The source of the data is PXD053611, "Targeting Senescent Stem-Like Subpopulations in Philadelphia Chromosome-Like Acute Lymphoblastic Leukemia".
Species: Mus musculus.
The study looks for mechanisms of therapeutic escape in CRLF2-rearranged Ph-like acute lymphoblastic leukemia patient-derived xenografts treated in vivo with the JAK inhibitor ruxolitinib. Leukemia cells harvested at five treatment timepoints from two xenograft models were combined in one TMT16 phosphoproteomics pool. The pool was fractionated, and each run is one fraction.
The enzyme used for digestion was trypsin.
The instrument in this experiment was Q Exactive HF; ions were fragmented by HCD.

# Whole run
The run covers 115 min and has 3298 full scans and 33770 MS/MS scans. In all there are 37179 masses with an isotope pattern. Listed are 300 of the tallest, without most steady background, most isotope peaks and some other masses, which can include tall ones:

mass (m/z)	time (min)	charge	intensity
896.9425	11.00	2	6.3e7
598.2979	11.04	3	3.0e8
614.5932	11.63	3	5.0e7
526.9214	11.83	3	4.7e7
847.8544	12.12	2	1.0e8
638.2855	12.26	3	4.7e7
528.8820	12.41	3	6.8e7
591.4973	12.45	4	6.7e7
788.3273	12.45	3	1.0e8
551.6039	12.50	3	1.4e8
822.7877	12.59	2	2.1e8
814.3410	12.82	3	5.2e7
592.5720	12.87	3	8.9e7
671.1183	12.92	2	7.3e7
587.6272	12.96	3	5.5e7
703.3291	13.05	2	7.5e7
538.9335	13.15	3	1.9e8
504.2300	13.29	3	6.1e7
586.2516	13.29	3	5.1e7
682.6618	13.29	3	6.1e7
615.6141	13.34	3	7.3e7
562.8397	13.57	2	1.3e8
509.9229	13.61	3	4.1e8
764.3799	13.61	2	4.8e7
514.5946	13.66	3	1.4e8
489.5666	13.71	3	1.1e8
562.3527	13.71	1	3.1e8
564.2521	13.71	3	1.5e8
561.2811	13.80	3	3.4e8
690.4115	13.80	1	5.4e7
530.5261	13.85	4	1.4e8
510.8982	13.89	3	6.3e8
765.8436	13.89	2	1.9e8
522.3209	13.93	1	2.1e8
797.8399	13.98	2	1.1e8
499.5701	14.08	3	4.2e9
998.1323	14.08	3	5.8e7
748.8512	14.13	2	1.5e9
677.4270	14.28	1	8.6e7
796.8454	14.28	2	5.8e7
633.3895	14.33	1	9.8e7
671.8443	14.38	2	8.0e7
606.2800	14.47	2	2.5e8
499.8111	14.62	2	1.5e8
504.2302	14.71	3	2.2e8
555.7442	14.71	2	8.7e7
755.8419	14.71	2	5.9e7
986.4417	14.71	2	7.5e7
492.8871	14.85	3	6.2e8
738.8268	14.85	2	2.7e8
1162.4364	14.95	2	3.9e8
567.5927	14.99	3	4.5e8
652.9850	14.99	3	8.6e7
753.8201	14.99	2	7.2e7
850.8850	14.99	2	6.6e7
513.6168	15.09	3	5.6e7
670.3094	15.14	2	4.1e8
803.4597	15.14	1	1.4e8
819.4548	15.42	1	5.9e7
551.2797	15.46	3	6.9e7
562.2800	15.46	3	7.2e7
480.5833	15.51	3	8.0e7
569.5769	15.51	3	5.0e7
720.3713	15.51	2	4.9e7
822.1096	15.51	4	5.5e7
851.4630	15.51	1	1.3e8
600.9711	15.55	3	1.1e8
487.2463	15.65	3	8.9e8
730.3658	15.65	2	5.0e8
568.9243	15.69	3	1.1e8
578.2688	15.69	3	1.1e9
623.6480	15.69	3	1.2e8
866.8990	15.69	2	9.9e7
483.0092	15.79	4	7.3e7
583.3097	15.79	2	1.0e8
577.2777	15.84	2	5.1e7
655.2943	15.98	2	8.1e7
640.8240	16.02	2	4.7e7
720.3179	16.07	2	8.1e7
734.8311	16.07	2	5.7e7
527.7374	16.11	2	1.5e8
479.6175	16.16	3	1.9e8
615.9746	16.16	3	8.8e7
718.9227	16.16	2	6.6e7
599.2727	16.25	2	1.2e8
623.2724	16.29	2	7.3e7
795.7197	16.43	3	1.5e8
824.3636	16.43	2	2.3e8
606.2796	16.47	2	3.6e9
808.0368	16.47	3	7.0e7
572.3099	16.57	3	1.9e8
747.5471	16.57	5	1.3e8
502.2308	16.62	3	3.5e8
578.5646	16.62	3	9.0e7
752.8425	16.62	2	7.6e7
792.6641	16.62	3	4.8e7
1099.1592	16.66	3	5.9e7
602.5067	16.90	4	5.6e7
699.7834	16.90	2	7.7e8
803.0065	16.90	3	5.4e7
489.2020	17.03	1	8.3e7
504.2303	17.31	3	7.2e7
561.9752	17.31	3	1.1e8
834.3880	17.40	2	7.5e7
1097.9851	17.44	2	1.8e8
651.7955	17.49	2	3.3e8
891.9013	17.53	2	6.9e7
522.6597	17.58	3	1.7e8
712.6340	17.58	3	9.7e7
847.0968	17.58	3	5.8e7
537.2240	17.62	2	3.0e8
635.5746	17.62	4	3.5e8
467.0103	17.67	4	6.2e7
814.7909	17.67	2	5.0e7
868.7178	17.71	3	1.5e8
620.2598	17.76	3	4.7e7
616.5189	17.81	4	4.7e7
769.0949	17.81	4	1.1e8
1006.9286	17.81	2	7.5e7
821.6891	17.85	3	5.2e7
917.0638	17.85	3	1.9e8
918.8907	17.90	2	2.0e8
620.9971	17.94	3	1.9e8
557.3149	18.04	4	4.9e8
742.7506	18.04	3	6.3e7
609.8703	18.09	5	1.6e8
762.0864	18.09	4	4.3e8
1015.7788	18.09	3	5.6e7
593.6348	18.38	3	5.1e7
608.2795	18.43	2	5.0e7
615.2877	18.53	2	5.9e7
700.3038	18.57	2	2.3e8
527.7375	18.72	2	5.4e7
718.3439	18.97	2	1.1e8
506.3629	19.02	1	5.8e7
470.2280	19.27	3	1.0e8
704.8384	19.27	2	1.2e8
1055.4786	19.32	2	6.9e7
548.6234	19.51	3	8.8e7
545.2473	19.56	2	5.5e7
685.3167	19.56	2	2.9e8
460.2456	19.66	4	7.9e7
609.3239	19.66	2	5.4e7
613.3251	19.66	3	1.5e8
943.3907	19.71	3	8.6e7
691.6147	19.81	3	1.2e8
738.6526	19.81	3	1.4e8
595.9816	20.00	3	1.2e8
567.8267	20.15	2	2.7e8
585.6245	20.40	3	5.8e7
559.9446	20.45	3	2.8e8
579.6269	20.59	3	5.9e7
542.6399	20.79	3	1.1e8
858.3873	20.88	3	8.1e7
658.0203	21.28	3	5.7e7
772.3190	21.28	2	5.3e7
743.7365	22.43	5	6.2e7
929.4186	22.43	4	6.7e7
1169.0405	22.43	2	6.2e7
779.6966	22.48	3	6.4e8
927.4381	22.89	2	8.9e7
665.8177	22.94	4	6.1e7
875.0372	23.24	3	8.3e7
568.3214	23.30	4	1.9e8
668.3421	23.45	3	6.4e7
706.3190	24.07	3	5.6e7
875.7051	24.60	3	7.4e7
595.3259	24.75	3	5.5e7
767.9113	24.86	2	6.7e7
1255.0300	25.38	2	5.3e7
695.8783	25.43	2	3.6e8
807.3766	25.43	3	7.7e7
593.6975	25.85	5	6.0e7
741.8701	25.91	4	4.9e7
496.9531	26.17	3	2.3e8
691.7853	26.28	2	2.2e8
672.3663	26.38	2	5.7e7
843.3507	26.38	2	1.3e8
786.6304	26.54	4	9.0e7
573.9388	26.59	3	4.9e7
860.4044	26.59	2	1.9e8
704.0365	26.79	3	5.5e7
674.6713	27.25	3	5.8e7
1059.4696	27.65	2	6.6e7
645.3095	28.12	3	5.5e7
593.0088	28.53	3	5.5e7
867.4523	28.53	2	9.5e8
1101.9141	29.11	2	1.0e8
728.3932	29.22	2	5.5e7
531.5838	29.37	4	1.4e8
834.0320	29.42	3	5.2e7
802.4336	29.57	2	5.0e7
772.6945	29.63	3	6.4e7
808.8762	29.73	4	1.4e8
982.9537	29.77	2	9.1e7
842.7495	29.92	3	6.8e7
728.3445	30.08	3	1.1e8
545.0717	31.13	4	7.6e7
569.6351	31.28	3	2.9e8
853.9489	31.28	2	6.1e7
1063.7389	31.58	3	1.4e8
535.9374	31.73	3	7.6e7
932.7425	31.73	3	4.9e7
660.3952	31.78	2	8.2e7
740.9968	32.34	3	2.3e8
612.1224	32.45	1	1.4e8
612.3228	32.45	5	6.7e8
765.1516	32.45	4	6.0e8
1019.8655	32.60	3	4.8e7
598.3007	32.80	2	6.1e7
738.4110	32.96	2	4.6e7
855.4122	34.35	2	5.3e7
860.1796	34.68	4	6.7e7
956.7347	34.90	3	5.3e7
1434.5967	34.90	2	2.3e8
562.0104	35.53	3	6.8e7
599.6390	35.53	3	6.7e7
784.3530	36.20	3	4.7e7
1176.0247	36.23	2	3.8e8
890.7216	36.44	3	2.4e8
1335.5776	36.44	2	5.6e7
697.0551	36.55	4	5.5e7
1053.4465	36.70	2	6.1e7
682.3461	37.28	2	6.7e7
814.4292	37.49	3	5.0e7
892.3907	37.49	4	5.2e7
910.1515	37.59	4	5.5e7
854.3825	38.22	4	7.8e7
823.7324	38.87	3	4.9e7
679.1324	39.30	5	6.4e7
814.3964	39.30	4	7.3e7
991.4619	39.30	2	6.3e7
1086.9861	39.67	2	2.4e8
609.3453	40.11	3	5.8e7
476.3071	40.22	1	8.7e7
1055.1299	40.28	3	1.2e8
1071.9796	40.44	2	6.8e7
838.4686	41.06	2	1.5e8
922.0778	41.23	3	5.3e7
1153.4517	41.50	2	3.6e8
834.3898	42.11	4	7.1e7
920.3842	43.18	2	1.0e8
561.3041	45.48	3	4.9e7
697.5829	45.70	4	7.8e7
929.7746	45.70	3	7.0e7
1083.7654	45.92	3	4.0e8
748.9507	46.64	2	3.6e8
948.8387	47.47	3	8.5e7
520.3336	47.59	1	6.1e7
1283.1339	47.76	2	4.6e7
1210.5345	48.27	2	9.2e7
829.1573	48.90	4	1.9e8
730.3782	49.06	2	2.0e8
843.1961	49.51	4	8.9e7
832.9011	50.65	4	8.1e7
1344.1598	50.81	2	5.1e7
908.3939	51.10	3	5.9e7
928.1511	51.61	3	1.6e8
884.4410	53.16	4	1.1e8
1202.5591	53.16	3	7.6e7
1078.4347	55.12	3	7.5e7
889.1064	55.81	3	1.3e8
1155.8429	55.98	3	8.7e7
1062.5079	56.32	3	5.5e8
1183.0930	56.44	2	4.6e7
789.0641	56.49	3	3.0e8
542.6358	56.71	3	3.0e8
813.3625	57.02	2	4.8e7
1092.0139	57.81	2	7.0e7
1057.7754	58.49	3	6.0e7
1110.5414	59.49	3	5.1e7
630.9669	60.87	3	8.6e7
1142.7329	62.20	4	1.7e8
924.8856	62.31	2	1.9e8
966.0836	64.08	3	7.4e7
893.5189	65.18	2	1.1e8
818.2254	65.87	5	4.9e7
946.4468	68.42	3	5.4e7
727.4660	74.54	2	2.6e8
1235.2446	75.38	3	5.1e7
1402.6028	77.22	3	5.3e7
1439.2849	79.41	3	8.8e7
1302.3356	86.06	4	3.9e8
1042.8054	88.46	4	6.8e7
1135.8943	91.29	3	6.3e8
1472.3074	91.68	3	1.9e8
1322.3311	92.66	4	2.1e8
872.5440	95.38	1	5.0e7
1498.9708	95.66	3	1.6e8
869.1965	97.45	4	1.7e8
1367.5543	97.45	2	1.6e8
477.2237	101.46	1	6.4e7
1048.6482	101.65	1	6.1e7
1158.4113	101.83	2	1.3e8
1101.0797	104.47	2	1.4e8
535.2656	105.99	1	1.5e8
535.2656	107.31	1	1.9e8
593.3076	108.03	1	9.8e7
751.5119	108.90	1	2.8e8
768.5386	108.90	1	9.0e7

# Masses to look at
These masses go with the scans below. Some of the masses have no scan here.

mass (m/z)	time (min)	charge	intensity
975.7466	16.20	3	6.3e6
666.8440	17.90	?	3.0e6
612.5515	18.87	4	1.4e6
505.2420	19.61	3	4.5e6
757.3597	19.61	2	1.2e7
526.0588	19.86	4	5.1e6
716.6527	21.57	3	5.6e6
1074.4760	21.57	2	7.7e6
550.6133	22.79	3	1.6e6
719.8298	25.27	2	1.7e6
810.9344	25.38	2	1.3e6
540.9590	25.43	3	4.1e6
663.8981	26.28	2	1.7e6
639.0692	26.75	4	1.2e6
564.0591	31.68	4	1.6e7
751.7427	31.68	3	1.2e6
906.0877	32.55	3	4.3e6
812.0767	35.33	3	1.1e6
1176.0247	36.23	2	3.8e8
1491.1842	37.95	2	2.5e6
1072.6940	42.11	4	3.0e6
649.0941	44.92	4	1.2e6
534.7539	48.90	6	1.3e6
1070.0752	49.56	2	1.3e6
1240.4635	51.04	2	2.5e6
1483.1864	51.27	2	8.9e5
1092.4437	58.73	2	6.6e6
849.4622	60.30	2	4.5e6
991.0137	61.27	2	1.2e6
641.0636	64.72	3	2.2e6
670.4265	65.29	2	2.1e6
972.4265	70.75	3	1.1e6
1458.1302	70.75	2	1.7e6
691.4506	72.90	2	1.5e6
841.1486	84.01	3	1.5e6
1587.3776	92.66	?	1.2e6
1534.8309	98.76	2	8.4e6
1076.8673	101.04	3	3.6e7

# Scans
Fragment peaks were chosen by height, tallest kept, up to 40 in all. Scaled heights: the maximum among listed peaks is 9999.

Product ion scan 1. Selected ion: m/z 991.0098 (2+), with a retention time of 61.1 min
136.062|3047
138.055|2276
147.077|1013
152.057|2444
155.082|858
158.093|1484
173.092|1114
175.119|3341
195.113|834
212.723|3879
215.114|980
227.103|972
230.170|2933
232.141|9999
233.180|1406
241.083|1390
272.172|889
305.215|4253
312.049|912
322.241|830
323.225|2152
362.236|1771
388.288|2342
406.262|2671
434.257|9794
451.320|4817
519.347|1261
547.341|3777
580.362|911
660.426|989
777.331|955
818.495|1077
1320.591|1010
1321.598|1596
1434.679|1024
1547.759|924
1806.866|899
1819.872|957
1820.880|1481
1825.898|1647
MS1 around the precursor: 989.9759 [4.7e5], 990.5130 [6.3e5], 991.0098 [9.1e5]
Interpreted peaks: 175.12 y1, 232.14 y2, 777.33 y7, 1547.76 y15, 434.26 b1, 547.34 b2, 660.43 b3, 818.50 b5, 158.09 y1-NH3, 215.11 y2-NH3, 406.26 a1, 519.35 a2, 155.08 internal TA-H2O, 173.09 internal TA, 305.22 cleaved tag
What it could be:
1. (tmtpro)-EILGTAQ(deam)SVGC(cam)NVDGR (0.50)
2. (tmtpro)-EILGTAQSVGC(cam)NVDGR via the M+1 peak (0.30)

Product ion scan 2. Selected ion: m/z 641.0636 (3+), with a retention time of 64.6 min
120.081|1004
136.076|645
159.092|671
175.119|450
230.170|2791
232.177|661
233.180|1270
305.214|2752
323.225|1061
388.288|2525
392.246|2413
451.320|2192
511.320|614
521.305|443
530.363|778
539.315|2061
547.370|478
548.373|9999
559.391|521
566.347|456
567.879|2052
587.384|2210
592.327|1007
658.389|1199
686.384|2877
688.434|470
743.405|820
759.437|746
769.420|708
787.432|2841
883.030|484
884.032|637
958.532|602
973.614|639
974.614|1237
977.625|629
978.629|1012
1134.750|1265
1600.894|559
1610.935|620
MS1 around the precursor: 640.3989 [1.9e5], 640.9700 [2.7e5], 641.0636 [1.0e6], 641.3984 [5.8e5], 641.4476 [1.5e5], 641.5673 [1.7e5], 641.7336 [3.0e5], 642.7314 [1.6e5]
Interpreted peaks: 451.32 y1, 548.37 y2, 1134.75 y5, 567.88 y5++, 392.25 b1, 539.32 b2, 686.38 b3, 787.43 b4, 530.36 y2-H2O, 521.31 b2-H2O, 769.42 b4-H2O, 511.32 a2, 658.39 a3, 759.44 a4, 587.38 internal PGK(tmtpro), 688.43 internal TPGK(tmtpro), 120.08 imm(F), 305.21 cleaved tag
What it could be:
1. (tmtpro)-SFFTPGK(tmtpro)PK(tmtpro) (0.99)

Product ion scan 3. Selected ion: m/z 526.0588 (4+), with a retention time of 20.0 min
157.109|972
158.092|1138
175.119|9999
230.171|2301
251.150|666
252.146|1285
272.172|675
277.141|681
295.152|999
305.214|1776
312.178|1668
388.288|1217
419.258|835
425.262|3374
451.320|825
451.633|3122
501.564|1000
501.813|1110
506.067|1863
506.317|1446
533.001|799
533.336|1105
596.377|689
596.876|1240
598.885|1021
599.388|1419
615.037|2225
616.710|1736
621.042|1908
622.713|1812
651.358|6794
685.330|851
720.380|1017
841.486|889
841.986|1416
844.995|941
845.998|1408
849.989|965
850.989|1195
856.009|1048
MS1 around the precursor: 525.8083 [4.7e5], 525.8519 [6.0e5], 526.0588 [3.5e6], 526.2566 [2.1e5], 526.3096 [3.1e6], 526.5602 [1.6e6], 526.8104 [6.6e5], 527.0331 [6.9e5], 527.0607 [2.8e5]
Interpreted peaks: 175.12 y1, 312.18 y2, 425.26 y3, 651.36 y5, 841.99 y8++, 419.26 b1, 157.11 y1-H2O, 158.09 y1-NH3, 295.15 y2-NH3, 720.38 y6-H3PO4, 501.56 p-H3PO4++++, 251.15 internal IH, 305.21 cleaved tag, 501.81 p-H3PO4++++ isotope
What it could be:
1. (tmtpro)-NK(tmtpro)K(tmtpro)S(ph)PEIHR (0.99)

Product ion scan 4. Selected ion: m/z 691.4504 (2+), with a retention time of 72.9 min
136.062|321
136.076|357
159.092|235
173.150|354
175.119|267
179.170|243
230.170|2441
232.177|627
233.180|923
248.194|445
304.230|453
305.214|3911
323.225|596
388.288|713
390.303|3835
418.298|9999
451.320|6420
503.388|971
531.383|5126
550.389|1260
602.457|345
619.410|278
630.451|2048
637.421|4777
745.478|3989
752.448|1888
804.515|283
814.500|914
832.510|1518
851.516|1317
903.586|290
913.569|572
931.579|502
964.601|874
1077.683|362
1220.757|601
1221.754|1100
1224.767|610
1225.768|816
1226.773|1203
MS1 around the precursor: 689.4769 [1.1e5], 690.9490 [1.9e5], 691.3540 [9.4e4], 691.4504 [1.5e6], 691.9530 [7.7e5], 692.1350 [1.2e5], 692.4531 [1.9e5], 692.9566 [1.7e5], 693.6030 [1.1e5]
Interpreted peaks: 451.32 y1, 550.39 y2, 637.42 y3, 752.45 y4, 851.52 y5, 964.60 y6, 418.30 b1, 531.38 b2, 630.45 b3, 745.48 b4, 832.51 b5, 931.58 b6, 619.41 y3-H2O, 814.50 b5-H2O, 913.57 b6-H2O, 390.30 a1, 503.39 a2, 602.46 a3, 804.52 a5, 903.59 a6, 305.21 cleaved tag
What it could be:
1. (tmtpro)-LIVDSVK(tmtpro) (0.99)

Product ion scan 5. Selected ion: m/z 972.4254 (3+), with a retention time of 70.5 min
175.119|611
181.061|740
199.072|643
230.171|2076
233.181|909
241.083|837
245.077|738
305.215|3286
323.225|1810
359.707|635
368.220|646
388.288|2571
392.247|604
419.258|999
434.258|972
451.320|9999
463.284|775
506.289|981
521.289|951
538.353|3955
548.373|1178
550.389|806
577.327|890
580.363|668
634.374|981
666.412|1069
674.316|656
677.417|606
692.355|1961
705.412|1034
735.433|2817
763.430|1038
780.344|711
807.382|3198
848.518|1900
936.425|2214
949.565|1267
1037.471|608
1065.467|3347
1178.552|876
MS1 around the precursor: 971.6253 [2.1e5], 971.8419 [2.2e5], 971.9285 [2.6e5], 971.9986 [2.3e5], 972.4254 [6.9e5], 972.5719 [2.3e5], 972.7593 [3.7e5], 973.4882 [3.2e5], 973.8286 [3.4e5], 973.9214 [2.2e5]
Interpreted peaks: 451.32 y1, 538.35 y2, 666.41 y3, 419.26 b1, 506.29 b2, 577.33 b3, 692.36 b4, 807.38 b5, 936.43 b6, 1065.47 b7, 1178.55 b8, 735.43 y4-H3PO4, 368.22 y4-H3PO4++, 848.52 y5-H3PO4, 949.57 y6-H3PO4, 1037.47 a7, 245.08 internal DE, 305.22 cleaved tag
What it could be:
1. (tmtpro)-NSADDEELT(ph)NDS(ph)LTLS(ph)QSK(tmtpro) (0.90)

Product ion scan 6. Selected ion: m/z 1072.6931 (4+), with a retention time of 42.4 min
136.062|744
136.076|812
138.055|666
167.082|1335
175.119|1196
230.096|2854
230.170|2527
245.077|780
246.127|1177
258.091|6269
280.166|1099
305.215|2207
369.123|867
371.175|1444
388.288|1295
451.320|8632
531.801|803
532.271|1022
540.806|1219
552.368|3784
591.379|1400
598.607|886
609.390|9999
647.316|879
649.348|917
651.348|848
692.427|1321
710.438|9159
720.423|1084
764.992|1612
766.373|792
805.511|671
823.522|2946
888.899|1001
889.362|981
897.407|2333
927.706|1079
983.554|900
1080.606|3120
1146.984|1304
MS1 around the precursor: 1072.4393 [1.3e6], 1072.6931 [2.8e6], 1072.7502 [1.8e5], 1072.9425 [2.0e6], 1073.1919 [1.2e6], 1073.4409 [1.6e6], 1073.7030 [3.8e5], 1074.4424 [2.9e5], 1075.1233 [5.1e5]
Interpreted peaks: no assignments
What it could be: unassigned

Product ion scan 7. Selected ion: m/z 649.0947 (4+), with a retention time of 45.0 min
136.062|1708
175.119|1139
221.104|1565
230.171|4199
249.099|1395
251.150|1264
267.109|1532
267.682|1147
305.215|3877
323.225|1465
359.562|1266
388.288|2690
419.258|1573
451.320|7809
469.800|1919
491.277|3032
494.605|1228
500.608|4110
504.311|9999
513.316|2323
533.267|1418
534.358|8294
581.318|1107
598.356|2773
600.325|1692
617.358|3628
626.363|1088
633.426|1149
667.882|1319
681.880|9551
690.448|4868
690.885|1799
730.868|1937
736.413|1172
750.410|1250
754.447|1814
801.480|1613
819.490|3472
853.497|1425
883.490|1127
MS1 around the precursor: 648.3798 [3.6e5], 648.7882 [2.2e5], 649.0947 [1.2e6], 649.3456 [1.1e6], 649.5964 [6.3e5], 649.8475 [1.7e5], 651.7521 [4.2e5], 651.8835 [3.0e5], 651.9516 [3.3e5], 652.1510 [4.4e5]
Interpreted peaks: 451.32 y1, 598.36 y2, 754.45 y4, 883.49 y5, 419.26 b1, 469.80 b3++, 730.87 b7++, 533.27 b8+++, 534.36 y2-CH4SO, 633.43 y3-CH4SO, 690.45 y4-CH4SO, 819.49 y5-CH4SO, 504.31 b4-H3PO4++, 617.36 b6-H3PO4++, 681.88 b7-H3PO4++, 750.41 b8-H3PO4++, 249.10 internal EH-H2O, 251.15 internal HL, 267.11 internal EH, 305.22 cleaved tag
What it could be:
1. (tmtpro)-NSK(tmtpro)S(ph)PEEHLEGVM(ox)K(tmtpro) (0.98)

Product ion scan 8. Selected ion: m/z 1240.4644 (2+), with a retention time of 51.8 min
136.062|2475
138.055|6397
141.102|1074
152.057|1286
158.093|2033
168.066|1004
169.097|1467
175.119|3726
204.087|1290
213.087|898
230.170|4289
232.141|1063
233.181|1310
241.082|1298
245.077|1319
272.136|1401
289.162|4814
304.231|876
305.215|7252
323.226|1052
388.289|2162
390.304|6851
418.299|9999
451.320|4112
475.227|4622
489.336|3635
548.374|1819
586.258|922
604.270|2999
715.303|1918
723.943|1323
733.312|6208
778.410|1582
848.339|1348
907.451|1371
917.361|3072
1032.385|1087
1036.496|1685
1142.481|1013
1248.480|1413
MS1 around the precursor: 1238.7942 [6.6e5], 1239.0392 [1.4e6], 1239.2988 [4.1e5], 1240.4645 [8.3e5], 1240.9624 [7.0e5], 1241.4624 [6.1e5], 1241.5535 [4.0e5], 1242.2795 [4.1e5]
Interpreted peaks: 175.12 y1, 232.14 y2, 289.16 y3, 475.23 y5, 604.27 y6, 733.31 y7, 848.34 y8, 418.30 b1, 489.34 b2, 778.41 b4, 907.45 b5, 1036.50 b6, 158.09 y1-NH3, 272.14 y3-NH3, 586.26 y6-H2O, 715.30 y7-H2O, 917.36 y9-H3PO4, 1032.39 y10-H3PO4, 390.30 a1, 245.08 internal DE, 305.22 cleaved tag
What it could be:
1. (tmtpro)-IAC(cam)EEEFS(ph)DS(ph)DEEGEGGR (0.99)

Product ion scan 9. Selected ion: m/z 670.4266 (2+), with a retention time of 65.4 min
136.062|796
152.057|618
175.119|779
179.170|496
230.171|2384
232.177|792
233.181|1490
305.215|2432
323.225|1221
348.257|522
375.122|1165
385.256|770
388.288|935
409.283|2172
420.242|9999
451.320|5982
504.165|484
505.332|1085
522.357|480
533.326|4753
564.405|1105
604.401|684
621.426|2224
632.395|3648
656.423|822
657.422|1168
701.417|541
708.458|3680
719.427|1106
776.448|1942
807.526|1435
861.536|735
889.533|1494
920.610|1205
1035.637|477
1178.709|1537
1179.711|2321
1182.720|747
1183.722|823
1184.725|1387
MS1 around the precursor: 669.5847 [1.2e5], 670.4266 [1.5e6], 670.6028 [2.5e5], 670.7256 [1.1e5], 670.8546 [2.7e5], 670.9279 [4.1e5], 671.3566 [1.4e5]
Interpreted peaks: 451.32 y1, 564.41 y2, 621.43 y3, 708.46 y4, 807.53 y5, 920.61 y6, 420.24 b1, 533.33 b2, 632.40 b3, 719.43 b4, 776.45 b5, 889.53 b6, 701.42 b4-H2O, 505.33 a2, 604.40 a3, 861.54 a6, 305.22 cleaved tag
What it could be:
1. (tmtpro)-DIVSGLK(tmtpro) (0.99)

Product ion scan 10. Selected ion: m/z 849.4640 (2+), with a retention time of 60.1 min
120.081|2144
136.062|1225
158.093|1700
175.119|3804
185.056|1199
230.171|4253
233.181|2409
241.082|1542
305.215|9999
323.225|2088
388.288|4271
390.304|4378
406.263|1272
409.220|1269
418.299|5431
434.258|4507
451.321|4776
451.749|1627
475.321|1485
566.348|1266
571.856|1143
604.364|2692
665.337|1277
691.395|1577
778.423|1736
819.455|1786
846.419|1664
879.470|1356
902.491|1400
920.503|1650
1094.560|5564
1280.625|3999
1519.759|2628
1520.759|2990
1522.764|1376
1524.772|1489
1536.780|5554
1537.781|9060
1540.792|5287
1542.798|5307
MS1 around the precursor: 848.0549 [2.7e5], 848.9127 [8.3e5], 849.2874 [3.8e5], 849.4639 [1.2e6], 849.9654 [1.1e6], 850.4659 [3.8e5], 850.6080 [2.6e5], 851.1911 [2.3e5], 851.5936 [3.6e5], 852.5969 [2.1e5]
Interpreted peaks: 175.12 y1, 409.22 y3, 665.34 y5, 778.42 y6, 879.47 y7, 1094.56 y9, 1280.63 y11, 418.30 b1, 475.32 b2, 604.36 b3, 691.40 b4, 819.46 b5, 920.50 b6, 158.09 y1-NH3, 902.49 b6-H2O, 390.30 a1, 120.08 imm(F), 305.22 cleaved tag
What it could be:
1. (tmtpro)-LGESQTLQQFSR (0.99)

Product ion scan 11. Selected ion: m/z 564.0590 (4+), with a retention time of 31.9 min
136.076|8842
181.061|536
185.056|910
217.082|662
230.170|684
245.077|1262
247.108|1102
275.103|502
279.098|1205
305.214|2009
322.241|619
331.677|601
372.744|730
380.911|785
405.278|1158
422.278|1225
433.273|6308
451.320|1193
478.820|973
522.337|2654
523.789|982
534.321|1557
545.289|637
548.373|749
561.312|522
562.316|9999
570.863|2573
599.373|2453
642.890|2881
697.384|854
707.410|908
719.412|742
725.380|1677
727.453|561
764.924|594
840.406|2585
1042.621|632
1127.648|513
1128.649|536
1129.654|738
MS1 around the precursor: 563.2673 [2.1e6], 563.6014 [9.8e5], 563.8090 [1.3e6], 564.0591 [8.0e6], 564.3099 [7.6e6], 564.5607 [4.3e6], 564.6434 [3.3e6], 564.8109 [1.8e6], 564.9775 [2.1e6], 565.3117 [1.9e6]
Interpreted peaks: 451.32 y1, 372.74 y3++, 422.28 y4++, 478.82 y5++, 522.34 y6++, 570.86 y7++, 380.91 y7+++, 599.37 y8++, 642.89 y9++, 707.41 y10++, 764.92 y11++, 433.27 b1, 562.32 b2, 725.38 b3, 840.41 b4, 727.45 y3-NH3, 545.29 b2-NH3, 405.28 a1, 534.32 a2, 697.38 a3, 217.08 internal ES, 245.08 internal DE, 279.10 internal YD, 136.08 imm(Y), 305.21 cleaved tag
What it could be:
1. (tmtpro)-QEYDESGPSIVHRK(tmtpro) (0.99)

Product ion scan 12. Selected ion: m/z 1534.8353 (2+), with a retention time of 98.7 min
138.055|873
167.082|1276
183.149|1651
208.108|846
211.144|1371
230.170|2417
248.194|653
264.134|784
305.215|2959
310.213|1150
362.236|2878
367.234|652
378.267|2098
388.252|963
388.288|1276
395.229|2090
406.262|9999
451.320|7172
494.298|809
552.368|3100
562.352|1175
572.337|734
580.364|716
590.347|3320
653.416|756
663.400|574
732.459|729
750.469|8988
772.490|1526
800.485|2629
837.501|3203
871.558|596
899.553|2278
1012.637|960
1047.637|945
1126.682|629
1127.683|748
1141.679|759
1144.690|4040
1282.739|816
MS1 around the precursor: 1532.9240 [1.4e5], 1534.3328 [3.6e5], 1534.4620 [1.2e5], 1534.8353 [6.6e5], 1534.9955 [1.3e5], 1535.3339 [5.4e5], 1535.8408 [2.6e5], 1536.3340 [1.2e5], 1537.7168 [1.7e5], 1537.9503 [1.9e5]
Interpreted peaks: 451.32 y1, 552.37 y2, 653.42 y3, 750.47 y4, 837.50 y5, 1047.64 y7, 1144.69 y8, 406.26 b1, 590.35 b3, 800.49 b5, 732.46 y4-H2O, 1126.68 y8-H2O, 572.34 b3-H2O, 378.27 a1, 562.35 a3, 772.49 a5, 183.15 internal PL-CO, 211.14 internal PL, 395.23 internal PSPL, 305.22 cleaved tag, 1127.68 y8-H2O isotope
What it could be:
1. (tmtpro)-TPSPLALEDTVELSS(ph)PPLSPTTK(tmtpro) (0.80)
2. (tmtpro)-TPSPLALEDTVELS(ph)SPPLSPTTK(tmtpro) (0.05)
3. (tmtpro)-TPSPLALEDT(ph)VELSSPPLSPTTK(tmtpro) (0.05)

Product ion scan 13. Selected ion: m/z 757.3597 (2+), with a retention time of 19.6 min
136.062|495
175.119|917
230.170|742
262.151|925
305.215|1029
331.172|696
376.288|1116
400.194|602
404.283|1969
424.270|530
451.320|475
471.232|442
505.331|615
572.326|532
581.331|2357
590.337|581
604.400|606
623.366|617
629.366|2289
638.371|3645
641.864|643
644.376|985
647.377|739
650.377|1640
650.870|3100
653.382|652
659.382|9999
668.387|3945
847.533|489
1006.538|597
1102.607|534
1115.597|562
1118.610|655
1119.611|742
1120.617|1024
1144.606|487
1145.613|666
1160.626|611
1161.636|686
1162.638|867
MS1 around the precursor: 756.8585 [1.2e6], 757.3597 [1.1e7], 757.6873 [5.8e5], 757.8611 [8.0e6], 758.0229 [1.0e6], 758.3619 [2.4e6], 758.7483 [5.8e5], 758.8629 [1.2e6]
Interpreted peaks: 175.12 y1, 262.15 y2, 404.28 b1, 505.33 b2, 604.40 b3, 847.53 b5, 424.27 b5++, 331.17 y3-H3PO4, 376.29 a1, 305.22 cleaved tag
What it could be:
1. (tmtpro)-VTVSRAS(ph)S(ph)SR (0.90)
2. (tmtpro)-VTVSRAS(ph)SS(ph)R (0.05)

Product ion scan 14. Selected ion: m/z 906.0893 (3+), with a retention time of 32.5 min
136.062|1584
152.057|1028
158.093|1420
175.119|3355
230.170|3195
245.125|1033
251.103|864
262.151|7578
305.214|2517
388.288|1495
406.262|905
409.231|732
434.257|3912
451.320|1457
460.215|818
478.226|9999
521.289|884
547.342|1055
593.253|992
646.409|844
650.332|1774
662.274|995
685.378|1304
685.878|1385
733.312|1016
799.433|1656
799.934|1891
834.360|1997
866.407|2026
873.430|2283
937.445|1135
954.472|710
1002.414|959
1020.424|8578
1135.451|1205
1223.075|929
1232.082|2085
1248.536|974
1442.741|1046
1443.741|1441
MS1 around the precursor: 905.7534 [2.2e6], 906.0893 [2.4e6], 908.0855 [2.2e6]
Interpreted peaks: 175.12 y1, 262.15 y2, 478.23 y4, 593.25 y5, 434.26 b1, 521.29 b2, 650.33 b3, 866.41 b5, 937.45 b6, 685.38 b7++, 799.43 b9++, 158.09 y1-NH3, 245.13 y2-NH3, 460.22 y4-H2O, 662.27 y6-H3PO4, 733.31 y7-H3PO4, 834.36 y8-H3PO4, 1020.42 y10-H3PO4, 1135.45 y11-H3PO4, 1248.54 y12-H3PO4, 406.26 a1, 305.21 cleaved tag, 685.88 b7++ isotope, 799.93 b9++ isotope
What it could be:
1. (tmtpro)-ESESEAK(tmtpro)LDGETAS(ph)DSESR via the M+1 peak (0.95)

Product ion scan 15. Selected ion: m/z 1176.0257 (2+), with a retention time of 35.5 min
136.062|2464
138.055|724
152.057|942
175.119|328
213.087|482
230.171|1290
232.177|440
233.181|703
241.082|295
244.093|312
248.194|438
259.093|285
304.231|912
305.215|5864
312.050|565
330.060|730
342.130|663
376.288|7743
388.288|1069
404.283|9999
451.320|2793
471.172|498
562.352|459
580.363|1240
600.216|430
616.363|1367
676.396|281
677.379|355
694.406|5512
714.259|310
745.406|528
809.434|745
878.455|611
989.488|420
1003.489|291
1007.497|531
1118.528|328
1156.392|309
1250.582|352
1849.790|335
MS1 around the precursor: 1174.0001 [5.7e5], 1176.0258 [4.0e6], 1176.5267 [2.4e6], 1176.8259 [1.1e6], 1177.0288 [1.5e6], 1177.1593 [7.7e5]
Interpreted peaks: no assignments
What it could be: no peptide assigned

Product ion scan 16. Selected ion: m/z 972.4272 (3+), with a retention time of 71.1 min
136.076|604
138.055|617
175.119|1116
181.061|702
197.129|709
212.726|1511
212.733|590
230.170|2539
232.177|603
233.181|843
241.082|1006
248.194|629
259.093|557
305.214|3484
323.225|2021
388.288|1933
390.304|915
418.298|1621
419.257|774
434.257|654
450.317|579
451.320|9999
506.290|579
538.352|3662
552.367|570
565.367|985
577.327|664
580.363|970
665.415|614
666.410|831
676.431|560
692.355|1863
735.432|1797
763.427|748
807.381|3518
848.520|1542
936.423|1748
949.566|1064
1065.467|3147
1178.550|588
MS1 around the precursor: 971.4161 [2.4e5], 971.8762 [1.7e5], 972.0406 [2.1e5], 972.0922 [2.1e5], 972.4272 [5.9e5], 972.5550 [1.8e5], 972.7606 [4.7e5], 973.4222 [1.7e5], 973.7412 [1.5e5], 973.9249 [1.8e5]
Same precursor as scan 5. The peaks in common include scan 5's b4, b5, b6, b7, b8, y1, y2 and y3.
Interpreted peaks: 451.32 y1, 538.35 y2, 666.41 y3, 419.26 b1, 506.29 b2, 577.33 b3, 692.36 b4, 807.38 b5, 936.42 b6, 1065.47 b7, 1178.55 b8, 735.43 y4-H3PO4, 848.52 y5-H3PO4, 949.57 y6-H3PO4, 241.08 internal EE-H2O, 259.09 internal EE, 305.21 cleaved tag
What it could be:
1. (tmtpro)-NSADDEELT(ph)NDS(ph)LTLS(ph)QSK(tmtpro) (0.90)
2. (tmtpro)-NSADDEELTNDS(ph)LT(ph)LS(ph)QSK(tmtpro) (0.05)

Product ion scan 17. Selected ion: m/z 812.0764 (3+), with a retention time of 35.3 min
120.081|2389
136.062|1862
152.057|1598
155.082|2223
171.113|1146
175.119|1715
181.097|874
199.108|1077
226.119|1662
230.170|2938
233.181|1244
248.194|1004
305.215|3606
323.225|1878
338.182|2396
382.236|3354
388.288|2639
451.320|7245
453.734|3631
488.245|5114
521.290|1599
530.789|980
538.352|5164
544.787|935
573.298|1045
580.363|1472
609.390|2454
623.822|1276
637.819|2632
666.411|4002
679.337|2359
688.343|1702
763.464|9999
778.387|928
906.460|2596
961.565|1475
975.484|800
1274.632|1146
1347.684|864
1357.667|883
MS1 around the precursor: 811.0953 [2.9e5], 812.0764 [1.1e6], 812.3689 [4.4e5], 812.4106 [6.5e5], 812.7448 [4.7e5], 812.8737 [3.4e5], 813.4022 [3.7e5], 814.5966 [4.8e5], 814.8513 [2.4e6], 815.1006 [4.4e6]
Interpreted peaks: 451.32 y1, 538.35 y2, 609.39 y3, 666.41 y4, 763.46 y5, 382.24 y5++, 961.57 y7, 521.29 b2, 906.46 b6, 453.73 b6++, 975.48 b7-H3PO4, 488.25 b7-H3PO4++, 544.79 b8-H3PO4++, 573.30 b9-H3PO4++, 1274.63 b10-H3PO4, 637.82 b10-H3PO4++, 688.34 b11-H3PO4++, 155.08 internal PG, 171.11 internal IG, 181.10 internal TP-H2O, 199.11 internal TP, 226.12 internal PGA, 305.22 cleaved tag
What it could be:
1. (tmtpro)-TDRGGDS(ph)IGETPTPGASK(tmtpro) (0.99)

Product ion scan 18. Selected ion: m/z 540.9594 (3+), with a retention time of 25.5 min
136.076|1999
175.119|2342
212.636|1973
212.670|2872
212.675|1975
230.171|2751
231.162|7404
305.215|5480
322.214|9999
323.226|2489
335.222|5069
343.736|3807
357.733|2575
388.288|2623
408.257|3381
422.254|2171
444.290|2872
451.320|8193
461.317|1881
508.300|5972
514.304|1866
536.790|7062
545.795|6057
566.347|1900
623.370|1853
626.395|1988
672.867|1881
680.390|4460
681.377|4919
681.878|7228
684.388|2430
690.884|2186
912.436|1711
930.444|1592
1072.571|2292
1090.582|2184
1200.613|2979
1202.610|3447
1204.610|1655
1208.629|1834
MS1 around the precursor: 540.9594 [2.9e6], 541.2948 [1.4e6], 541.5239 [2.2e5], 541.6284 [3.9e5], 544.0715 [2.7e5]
Interpreted peaks: 451.32 y1, 566.35 y2, 623.37 y3, 680.39 y4, 461.32 b1, 231.16 b1++, 322.21 b3-H3PO4++, 357.73 b4-H3PO4++, 422.25 b5-H3PO4++, 1072.57 b8-H3PO4, 536.79 b8-H3PO4++, 508.30 p-H3PO4+++, 305.22 cleaved tag
What it could be:
1. (tmtpro)-RLS(ph)AEGGDK(tmtpro) (0.99)

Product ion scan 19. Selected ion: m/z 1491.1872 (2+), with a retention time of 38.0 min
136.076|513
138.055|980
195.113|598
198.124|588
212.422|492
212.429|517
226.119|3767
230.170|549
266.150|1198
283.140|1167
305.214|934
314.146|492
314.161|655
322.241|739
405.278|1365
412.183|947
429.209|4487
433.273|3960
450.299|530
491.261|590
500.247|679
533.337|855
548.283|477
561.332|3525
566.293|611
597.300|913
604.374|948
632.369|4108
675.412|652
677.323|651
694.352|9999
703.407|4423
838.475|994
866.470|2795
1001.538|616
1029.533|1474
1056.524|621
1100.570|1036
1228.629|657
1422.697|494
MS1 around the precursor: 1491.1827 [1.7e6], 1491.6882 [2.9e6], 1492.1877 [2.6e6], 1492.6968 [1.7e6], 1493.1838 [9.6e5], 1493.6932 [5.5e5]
Interpreted peaks: 429.21 y4, 500.25 y5, 597.30 y6, 694.35 y7, 1056.52 y10, 433.27 b1, 561.33 b2, 632.37 b3, 703.41 b4, 866.47 b5, 1029.53 b6, 1100.57 b7, 1228.63 b8, 314.15 y3-H2O, 412.18 y4-NH3, 677.32 y7-NH3, 405.28 a1, 533.34 a2, 604.37 a3, 675.41 a4, 838.48 a5, 1001.54 a6, 195.11 internal PP, 198.12 internal PQ-CO, 226.12 internal PQ, 266.15 internal PPA, 283.14 internal PQG, 491.26 internal PPAPQ, 548.28 internal PPAPQG, 136.08 imm(Y), 305.21 cleaved tag
What it could be:
1. (tmtpro)-QQAAYYAQT(ph)SPQGM(ox)PQHPPAPQGQ (0.55)
2. (tmtpro)-QQAAYYAQTS(ph)PQGM(ox)PQHPPAPQGQ (0.45)

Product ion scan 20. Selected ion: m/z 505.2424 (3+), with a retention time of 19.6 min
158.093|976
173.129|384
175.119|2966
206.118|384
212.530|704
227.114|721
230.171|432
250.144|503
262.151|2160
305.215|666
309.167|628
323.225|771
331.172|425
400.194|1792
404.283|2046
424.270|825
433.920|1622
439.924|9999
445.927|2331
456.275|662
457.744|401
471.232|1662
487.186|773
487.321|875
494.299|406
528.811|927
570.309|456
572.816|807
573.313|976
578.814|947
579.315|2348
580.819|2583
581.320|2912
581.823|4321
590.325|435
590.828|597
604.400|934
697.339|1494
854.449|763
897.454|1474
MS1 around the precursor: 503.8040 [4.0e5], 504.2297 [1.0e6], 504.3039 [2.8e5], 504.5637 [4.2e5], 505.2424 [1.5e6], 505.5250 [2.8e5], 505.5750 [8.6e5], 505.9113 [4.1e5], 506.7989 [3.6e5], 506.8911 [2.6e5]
The same neutral mass as scan 13, at another charge and at about the same time. Shared peaks include scan 13's b1, b3, b5++, y1 and y2.
Interpreted peaks: 175.12 y1, 262.15 y2, 404.28 b1, 604.40 b3, 424.27 b5++, 158.09 y1-NH3, 331.17 y3-H3PO4, 487.32 b2-H2O, 494.30 b7-H3PO4++, 305.22 cleaved tag
What it could be:
1. (tmtpro)-VTVSRAS(ph)S(ph)SR (0.75)
2. (tmtpro)-VTVSRAS(ph)SS(ph)R (0.10)
3. (tmtpro)-VTVS(ph)RASS(ph)SR (0.05)

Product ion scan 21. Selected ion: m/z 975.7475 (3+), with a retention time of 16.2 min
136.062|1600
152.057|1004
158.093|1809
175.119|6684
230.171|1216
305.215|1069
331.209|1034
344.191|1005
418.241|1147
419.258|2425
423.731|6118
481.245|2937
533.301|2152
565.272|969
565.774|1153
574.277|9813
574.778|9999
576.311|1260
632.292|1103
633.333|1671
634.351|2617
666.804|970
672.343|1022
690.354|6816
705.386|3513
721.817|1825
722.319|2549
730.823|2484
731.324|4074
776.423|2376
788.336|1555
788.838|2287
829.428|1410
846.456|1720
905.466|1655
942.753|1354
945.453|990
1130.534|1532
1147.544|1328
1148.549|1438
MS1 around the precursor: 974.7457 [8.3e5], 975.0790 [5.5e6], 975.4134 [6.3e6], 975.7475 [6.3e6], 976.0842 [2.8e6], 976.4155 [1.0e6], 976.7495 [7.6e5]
Interpreted peaks: 175.12 y1, 331.21 y3, 418.24 y4, 576.31 y6, 633.33 y7, 690.35 y8, 846.46 y9, 423.73 y9++, 481.25 y10++, 1147.54 y12, 574.28 y12++, 419.26 b1, 533.30 b2, 634.35 b3, 705.39 b4, 776.42 b5, 158.09 y1-NH3, 672.34 y8-H2O, 829.43 y9-NH3, 565.27 y12-H2O++, 730.82 y15-H3PO4++, 305.22 cleaved tag, 565.77 y12-H2O++ isotope, 574.78 y12++ isotope, 731.32 y15-H3PO4++ isotope, 1148.55 y12 isotope
What it could be:
1. (tmtpro)-NNTAADTEDEES(ph)DGEDRGGGTSGVR via the M+2 peak (0.50)
2. (tmtpro)-NNTAADT(ph)EDEESDGEDRGGGTSGVR via the M+2 peak (0.50)

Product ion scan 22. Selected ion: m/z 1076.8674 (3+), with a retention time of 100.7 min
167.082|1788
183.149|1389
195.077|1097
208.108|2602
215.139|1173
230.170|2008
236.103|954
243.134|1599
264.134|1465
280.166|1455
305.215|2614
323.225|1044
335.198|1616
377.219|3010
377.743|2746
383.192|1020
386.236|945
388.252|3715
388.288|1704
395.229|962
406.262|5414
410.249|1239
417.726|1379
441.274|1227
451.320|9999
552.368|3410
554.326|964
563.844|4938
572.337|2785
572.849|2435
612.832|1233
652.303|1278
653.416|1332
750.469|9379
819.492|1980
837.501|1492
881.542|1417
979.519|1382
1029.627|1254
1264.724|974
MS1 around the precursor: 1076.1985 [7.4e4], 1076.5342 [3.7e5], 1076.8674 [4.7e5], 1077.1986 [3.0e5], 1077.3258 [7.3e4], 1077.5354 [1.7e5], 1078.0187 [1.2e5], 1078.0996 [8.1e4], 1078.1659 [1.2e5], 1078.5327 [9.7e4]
Interpreted peaks: 451.32 y1, 552.37 y2, 653.42 y3, 750.47 y4, 612.83 y8++, 406.26 b1, 819.49 y5-H3PO4, 410.25 y5-H3PO4++, 1029.63 y7-H3PO4, 563.84 y8-H3PO4++, 572.34 b3-H3PO4, 652.30 b3-H2O, 215.14 internal LE-CO, 243.13 internal LE, 305.22 cleaved tag
What it could be:
1. (tmtpro)-TPS(ph)PLALEDTVELSS(ph)PPLS(ph)PTTK(tmtpro) (0.35)
2. (tmtpro)-TPS(ph)PLALEDTVELS(ph)SPPLS(ph)PTTK(tmtpro) (0.15)
3. (tmtpro)-TPS(ph)PLALEDT(ph)VELSSPPLS(ph)PTTK(tmtpro) (0.10)
4. (tmtpro)-T(ph)PSPLALEDTVELSS(ph)PPLS(ph)PTTK(tmtpro) (0.10)

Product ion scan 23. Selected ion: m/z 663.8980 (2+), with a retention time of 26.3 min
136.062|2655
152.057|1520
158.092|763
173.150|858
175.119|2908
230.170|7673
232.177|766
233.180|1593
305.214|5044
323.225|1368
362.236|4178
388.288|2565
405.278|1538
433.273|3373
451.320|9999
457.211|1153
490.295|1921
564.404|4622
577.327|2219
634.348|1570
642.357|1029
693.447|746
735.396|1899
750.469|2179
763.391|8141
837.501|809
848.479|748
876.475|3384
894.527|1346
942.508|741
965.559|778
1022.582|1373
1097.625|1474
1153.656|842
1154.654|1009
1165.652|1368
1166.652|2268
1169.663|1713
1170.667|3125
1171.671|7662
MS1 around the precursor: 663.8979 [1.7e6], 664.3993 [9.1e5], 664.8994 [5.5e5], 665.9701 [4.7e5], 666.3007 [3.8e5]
Interpreted peaks: 451.32 y1, 564.40 y2, 693.45 y3, 750.47 y4, 837.50 y5, 894.53 y6, 965.56 y7, 362.24 b1, 433.27 b2, 490.30 b3, 577.33 b4, 634.35 b5, 763.39 b6, 876.48 b7, 405.28 a2, 735.40 a6, 848.48 a7, 305.21 cleaved tag
What it could be:
1. (tmtpro)-GAGSGELK(tmtpro) (0.99)

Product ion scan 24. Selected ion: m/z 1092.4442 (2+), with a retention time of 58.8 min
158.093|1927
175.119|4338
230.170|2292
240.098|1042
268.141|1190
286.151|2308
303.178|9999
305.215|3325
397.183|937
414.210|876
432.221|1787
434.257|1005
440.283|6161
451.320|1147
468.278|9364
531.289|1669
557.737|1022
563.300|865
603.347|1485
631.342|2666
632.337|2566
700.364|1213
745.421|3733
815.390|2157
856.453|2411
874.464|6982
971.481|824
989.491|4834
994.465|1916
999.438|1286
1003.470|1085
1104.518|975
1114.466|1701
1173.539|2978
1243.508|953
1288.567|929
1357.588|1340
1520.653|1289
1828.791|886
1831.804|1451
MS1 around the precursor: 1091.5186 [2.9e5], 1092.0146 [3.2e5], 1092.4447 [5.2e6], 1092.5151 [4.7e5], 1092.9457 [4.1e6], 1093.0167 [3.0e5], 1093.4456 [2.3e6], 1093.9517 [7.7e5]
Interpreted peaks: 175.12 y1, 303.18 y2, 432.22 y3, 531.29 y4, 632.34 y5, 745.42 y6, 874.46 y7, 989.49 y8, 1104.52 y9, 468.28 b1, 631.34 b2, 158.09 y1-NH3, 286.15 y2-NH3, 414.21 y3-H2O, 856.45 y7-H2O, 971.48 y8-H2O, 1173.54 y10-H3PO4, 1288.57 y11-H3PO4, 700.36 b3-H3PO4, 815.39 b4-H3PO4, 440.28 a1, 603.35 a2, 305.22 cleaved tag
What it could be:
1. (tmtpro)-YYS(ph)DS(ph)DDELTVEQR (0.99)

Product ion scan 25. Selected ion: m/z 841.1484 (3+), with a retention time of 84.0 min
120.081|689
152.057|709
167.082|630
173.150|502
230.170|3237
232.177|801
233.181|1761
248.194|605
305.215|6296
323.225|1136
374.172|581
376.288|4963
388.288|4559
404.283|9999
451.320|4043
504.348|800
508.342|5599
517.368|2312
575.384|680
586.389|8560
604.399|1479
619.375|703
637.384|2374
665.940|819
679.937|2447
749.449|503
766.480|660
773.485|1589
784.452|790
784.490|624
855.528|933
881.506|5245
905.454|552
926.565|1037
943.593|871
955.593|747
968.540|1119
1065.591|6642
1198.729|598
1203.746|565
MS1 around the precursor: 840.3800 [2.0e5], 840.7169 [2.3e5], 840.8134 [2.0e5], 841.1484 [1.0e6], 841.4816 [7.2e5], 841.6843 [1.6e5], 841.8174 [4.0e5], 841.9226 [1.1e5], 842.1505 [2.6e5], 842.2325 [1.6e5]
Interpreted peaks: 451.32 y1, 508.34 y2, 637.38 y3, 784.45 y4, 881.51 y5, 968.54 y6, 1065.59 y7, 749.45 y8++, 404.28 b1, 517.37 b2, 604.40 b3, 619.38 y3-H2O, 586.39 b3-H2O, 784.49 b5-H3PO4, 855.53 b6-H3PO4, 926.57 b7-H3PO4, 679.94 b8-H3PO4++, 376.29 a1, 374.17 internal PFE, 504.35 internal AK(tmtpro), 575.38 internal AAK(tmtpro), 120.08 imm(F), 305.22 cleaved tag
What it could be:
1. (tmtpro)-VLSPT(ph)AAK(tmtpro)PSPFEGK(tmtpro) (0.70)
2. (tmtpro)-VLS(ph)PTAAK(tmtpro)PSPFEGK(tmtpro) (0.30)

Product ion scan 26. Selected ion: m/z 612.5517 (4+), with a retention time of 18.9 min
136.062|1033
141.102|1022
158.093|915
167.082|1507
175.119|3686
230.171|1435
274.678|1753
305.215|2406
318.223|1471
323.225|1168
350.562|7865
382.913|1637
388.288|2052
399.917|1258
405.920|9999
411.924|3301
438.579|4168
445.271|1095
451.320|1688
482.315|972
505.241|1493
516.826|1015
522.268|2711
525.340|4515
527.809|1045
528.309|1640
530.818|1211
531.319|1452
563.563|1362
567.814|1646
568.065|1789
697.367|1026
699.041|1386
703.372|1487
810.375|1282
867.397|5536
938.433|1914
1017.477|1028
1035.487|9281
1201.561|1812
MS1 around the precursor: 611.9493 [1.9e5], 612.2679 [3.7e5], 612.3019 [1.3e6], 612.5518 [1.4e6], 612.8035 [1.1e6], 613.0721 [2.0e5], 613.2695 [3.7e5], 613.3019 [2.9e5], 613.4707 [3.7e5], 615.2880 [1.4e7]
Interpreted peaks: 175.12 y1, 522.27 y4, 810.38 y8, 867.40 y9, 938.43 y10, 1035.49 y11, 274.68 b2++, 158.09 y1-NH3, 505.24 y4-NH3, 1017.48 y11-H2O, 1201.56 y13-H3PO4, 531.32 b2-NH3, 482.32 b3-NH3++, 525.34 b4-H3PO4++, 305.22 cleaved tag
What it could be:
1. (tmtpro)-SRK(tmtpro)S(ph)PS(ph)PAGGGSSPYSR via the M+1 peak (0.80)
2. (tmtpro)-S(ph)RK(tmtpro)SPS(ph)PAGGGSSPYSR via the M+1 peak (0.20)

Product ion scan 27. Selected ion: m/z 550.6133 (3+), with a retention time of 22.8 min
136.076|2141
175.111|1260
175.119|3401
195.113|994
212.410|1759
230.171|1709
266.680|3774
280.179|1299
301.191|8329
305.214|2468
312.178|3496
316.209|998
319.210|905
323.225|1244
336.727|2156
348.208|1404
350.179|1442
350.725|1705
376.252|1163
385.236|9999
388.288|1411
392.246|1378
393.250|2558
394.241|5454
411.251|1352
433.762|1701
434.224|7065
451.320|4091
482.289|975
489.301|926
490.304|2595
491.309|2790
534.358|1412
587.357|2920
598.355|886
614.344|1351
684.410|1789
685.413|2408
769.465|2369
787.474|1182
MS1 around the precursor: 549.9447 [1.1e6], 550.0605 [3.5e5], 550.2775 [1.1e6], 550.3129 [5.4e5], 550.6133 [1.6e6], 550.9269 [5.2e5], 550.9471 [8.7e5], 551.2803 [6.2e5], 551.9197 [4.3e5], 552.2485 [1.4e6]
Interpreted peaks: no assignments
What it could be: no confident match

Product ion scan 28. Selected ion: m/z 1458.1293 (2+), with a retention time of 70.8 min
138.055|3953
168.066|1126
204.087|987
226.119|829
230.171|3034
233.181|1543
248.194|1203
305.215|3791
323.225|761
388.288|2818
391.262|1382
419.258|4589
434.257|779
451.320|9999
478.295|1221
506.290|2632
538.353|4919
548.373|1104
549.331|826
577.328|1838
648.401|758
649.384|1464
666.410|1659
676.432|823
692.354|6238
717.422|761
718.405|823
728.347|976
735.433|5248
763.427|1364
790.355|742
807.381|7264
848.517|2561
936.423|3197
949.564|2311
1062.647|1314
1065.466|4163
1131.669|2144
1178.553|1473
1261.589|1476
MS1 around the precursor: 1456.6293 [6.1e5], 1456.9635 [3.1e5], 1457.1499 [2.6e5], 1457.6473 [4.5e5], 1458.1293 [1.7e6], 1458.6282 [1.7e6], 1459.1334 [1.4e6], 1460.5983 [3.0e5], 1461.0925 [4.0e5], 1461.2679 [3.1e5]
Same neutral mass as scan 5, at another charge and at about the same time. Recurring here: that scan's b4, b5, b6, b7, b8, y1, y2 and y3.
Interpreted peaks: 451.32 y1, 538.35 y2, 666.41 y3, 419.26 b1, 506.29 b2, 577.33 b3, 692.35 b4, 807.38 b5, 936.42 b6, 1065.47 b7, 1178.55 b8, 648.40 y3-H2O, 649.38 y3-NH3, 735.43 y4-H3PO4, 848.52 y5-H3PO4, 949.56 y6-H3PO4, 1062.65 y7-H3PO4, 790.36 b5-NH3, 1261.59 b9-H3PO4, 391.26 a1, 478.30 a2, 549.33 a3, 305.22 cleaved tag
What it could be:
1. (tmtpro)-NSADDEELT(ph)NDS(ph)LTLS(ph)QSK(tmtpro) (0.98)

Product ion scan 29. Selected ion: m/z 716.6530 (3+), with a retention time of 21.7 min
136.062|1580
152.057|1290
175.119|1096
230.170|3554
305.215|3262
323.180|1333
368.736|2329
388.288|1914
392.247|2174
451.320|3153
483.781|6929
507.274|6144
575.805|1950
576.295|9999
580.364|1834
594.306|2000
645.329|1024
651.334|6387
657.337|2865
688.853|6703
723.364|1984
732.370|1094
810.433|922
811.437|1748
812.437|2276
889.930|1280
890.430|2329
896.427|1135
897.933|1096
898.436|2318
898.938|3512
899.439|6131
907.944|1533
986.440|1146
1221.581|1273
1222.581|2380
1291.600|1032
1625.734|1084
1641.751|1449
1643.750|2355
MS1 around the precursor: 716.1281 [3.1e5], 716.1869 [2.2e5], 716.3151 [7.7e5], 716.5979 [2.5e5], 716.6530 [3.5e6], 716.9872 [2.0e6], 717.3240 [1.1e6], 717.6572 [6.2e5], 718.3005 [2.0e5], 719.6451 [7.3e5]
Interpreted peaks: 451.32 y1, 580.36 y2, 368.74 y3++, 483.78 y5++, 392.25 b1, 507.27 b2, 575.81 y7-H3PO4++, 688.85 y9-H3PO4++, 576.30 b3-H3PO4, 305.22 cleaved tag
What it could be:
1. (tmtpro)-SDS(ph)PES(ph)DTEREK(tmtpro) (0.98)

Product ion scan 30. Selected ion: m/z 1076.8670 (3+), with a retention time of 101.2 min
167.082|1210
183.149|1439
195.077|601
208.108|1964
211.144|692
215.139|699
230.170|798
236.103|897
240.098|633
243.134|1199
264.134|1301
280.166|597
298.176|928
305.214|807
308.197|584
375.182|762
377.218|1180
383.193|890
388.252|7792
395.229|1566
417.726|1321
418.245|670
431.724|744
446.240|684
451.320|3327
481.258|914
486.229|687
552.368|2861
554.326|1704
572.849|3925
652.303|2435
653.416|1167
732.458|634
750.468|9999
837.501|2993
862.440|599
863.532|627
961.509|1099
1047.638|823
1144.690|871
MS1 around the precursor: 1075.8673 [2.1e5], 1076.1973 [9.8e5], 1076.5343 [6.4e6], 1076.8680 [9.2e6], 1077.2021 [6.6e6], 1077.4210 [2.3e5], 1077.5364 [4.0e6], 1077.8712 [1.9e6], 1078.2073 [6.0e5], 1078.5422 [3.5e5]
Interpreted peaks: 451.32 y1, 552.37 y2, 653.42 y3, 750.47 y4, 837.50 y5, 1047.64 y7, 1144.69 y8, 572.85 y8++, 486.23 b1, 732.46 y4-H2O, 652.30 b3-H3PO4, 862.44 b5-H3PO4, 183.15 internal PL-CO, 211.14 internal PL, 215.14 internal LE-CO, 243.13 internal LE, 280.17 internal PLS-H2O, 298.18 internal PLS, 308.20 internal PPL, 395.23 internal PPLS, 305.21 cleaved tag
What it could be:
1. (tmtpro)-T(ph)PS(ph)PLALEDTVELSS(ph)PPLSPTTK(tmtpro) (0.40)
2. (tmtpro)-T(ph)PS(ph)PLALEDT(ph)VELSSPPLSPTTK(tmtpro) (0.25)
3. (tmtpro)-T(ph)PS(ph)PLALEDTVELS(ph)SPPLSPTTK(tmtpro) (0.20)

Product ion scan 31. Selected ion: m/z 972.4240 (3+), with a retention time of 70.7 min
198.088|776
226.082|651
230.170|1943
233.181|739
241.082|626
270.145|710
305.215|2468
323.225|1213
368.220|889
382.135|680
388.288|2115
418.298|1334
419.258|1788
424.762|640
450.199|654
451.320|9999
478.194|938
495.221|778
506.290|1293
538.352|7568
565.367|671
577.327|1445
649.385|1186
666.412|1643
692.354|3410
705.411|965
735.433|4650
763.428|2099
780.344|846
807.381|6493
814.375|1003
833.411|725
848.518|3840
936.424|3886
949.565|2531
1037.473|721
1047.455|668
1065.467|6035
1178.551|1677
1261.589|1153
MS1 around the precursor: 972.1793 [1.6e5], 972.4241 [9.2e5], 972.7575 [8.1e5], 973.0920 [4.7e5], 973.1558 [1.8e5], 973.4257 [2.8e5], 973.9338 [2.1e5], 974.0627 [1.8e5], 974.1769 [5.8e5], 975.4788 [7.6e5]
The same precursor as scan 5 and at about the same time. Recurring here: that scan's b4, b5, b6, b7, b8, y1, y2 and y3.
Interpreted peaks: 451.32 y1, 538.35 y2, 666.41 y3, 833.41 y4, 419.26 b1, 506.29 b2, 577.33 b3, 692.35 b4, 807.38 b5, 936.42 b6, 1065.47 b7, 1178.55 b8, 649.39 y3-NH3, 735.43 y4-H3PO4, 368.22 y4-H3PO4++, 848.52 y5-H3PO4, 424.76 y5-H3PO4++, 949.57 y6-H3PO4, 1047.46 b7-H2O, 1261.59 b9-H3PO4, 1037.47 a7, 382.14 internal S(ph)LT, 495.22 internal S(ph)LTL, 305.22 cleaved tag
What it could be:
1. (tmtpro)-NSADDEELT(ph)NDS(ph)LTLS(ph)QSK(tmtpro) (0.90)

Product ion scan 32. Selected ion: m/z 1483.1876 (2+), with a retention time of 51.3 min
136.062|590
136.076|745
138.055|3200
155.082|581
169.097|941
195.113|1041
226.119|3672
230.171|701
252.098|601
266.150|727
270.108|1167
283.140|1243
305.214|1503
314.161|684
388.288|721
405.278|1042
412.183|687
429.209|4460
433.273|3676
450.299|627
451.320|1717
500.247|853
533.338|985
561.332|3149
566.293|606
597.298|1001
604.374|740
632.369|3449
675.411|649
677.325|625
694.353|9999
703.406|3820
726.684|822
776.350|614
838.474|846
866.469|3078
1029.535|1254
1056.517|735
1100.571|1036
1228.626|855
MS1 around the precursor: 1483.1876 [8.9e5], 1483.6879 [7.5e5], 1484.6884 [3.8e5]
Interpreted peaks: 429.21 y4, 500.25 y5, 597.30 y6, 694.35 y7, 1056.52 y10, 433.27 b1, 561.33 b2, 632.37 b3, 703.41 b4, 866.47 b5, 1029.54 b6, 1100.57 b7, 1228.63 b8, 412.18 y4-NH3, 677.33 y7-NH3, 405.28 a1, 533.34 a2, 604.37 a3, 675.41 a4, 838.47 a5, 169.10 internal PA, 195.11 internal PP, 226.12 internal PQ, 266.15 internal PPA, 283.14 internal PQG, 136.08 imm(Y), 305.21 cleaved tag
What it could be:
1. (tmtpro)-QQAAYYAQTS(ph)PQGMPQHPPAPQGQ (0.50)
2. (tmtpro)-QQAAYYAQT(ph)SPQGMPQHPPAPQGQ (0.45)

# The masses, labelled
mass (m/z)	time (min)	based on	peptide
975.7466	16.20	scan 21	(tmtpro)-NNTAADTEDEES(ph)DGEDRGGGTSGVR via the M+2 peak (site uncertain)
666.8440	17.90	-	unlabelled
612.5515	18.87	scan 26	(tmtpro)-SRK(tmtpro)S(ph)PS(ph)PAGGGSSPYSR via the M+1 peak (site uncertain)
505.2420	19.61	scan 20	(tmtpro)-VTVSRAS(ph)S(ph)SR (site uncertain)
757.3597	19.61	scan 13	(tmtpro)-VTVSRAS(ph)S(ph)SR (site uncertain)
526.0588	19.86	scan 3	(tmtpro)-NK(tmtpro)K(tmtpro)S(ph)PEIHR
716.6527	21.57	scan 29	(tmtpro)-SDS(ph)PES(ph)DTEREK(tmtpro)
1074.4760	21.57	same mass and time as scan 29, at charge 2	(tmtpro)-SDS(ph)PES(ph)DTEREK(tmtpro)
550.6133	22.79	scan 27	unlabelled
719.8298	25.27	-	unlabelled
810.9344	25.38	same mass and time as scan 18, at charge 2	(tmtpro)-RLS(ph)AEGGDK(tmtpro)
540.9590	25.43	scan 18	(tmtpro)-RLS(ph)AEGGDK(tmtpro)
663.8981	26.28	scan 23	(tmtpro)-GAGSGELK(tmtpro)
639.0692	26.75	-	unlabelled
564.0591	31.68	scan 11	(tmtpro)-QEYDESGPSIVHRK(tmtpro)
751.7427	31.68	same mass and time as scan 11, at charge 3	(tmtpro)-QEYDESGPSIVHRK(tmtpro)
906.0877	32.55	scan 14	(tmtpro)-ESESEAK(tmtpro)LDGETAS(ph)DSESR via the M+1 peak
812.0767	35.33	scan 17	(tmtpro)-TDRGGDS(ph)IGETPTPGASK(tmtpro)
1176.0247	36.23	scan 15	unlabelled
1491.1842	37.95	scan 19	(tmtpro)-QQAAYYAQT(ph)SPQGM(ox)PQHPPAPQGQ (site uncertain)
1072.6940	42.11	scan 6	unlabelled
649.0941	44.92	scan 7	(tmtpro)-NSK(tmtpro)S(ph)PEEHLEGVM(ox)K(tmtpro)
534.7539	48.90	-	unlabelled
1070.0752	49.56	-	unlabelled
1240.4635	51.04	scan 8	(tmtpro)-IAC(cam)EEEFS(ph)DS(ph)DEEGEGGR
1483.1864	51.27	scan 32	(tmtpro)-QQAAYYAQTS(ph)PQGMPQHPPAPQGQ (site uncertain)
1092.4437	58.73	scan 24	(tmtpro)-YYS(ph)DS(ph)DDELTVEQR
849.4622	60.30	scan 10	(tmtpro)-LGESQTLQQFSR
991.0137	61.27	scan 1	(tmtpro)-EILGTAQ(deam)SVGC(cam)NVDGR (only a guess)
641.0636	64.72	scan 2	(tmtpro)-SFFTPGK(tmtpro)PK(tmtpro)
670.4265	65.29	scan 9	(tmtpro)-DIVSGLK(tmtpro)
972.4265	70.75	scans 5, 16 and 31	(tmtpro)-NSADDEELT(ph)NDS(ph)LTLS(ph)QSK(tmtpro)
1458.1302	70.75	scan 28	(tmtpro)-NSADDEELT(ph)NDS(ph)LTLS(ph)QSK(tmtpro)
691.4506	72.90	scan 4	(tmtpro)-LIVDSVK(tmtpro)
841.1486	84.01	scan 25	(tmtpro)-VLSPT(ph)AAK(tmtpro)PSPFEGK(tmtpro) (site uncertain)
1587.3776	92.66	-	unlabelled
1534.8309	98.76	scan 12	(tmtpro)-TPSPLALEDTVELSS(ph)PPLSPTTK(tmtpro) (site uncertain)
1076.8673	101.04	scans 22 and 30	(tmtpro)-T(ph)PS(ph)PLALEDTVELSS(ph)PPLSPTTK(tmtpro) (site uncertain)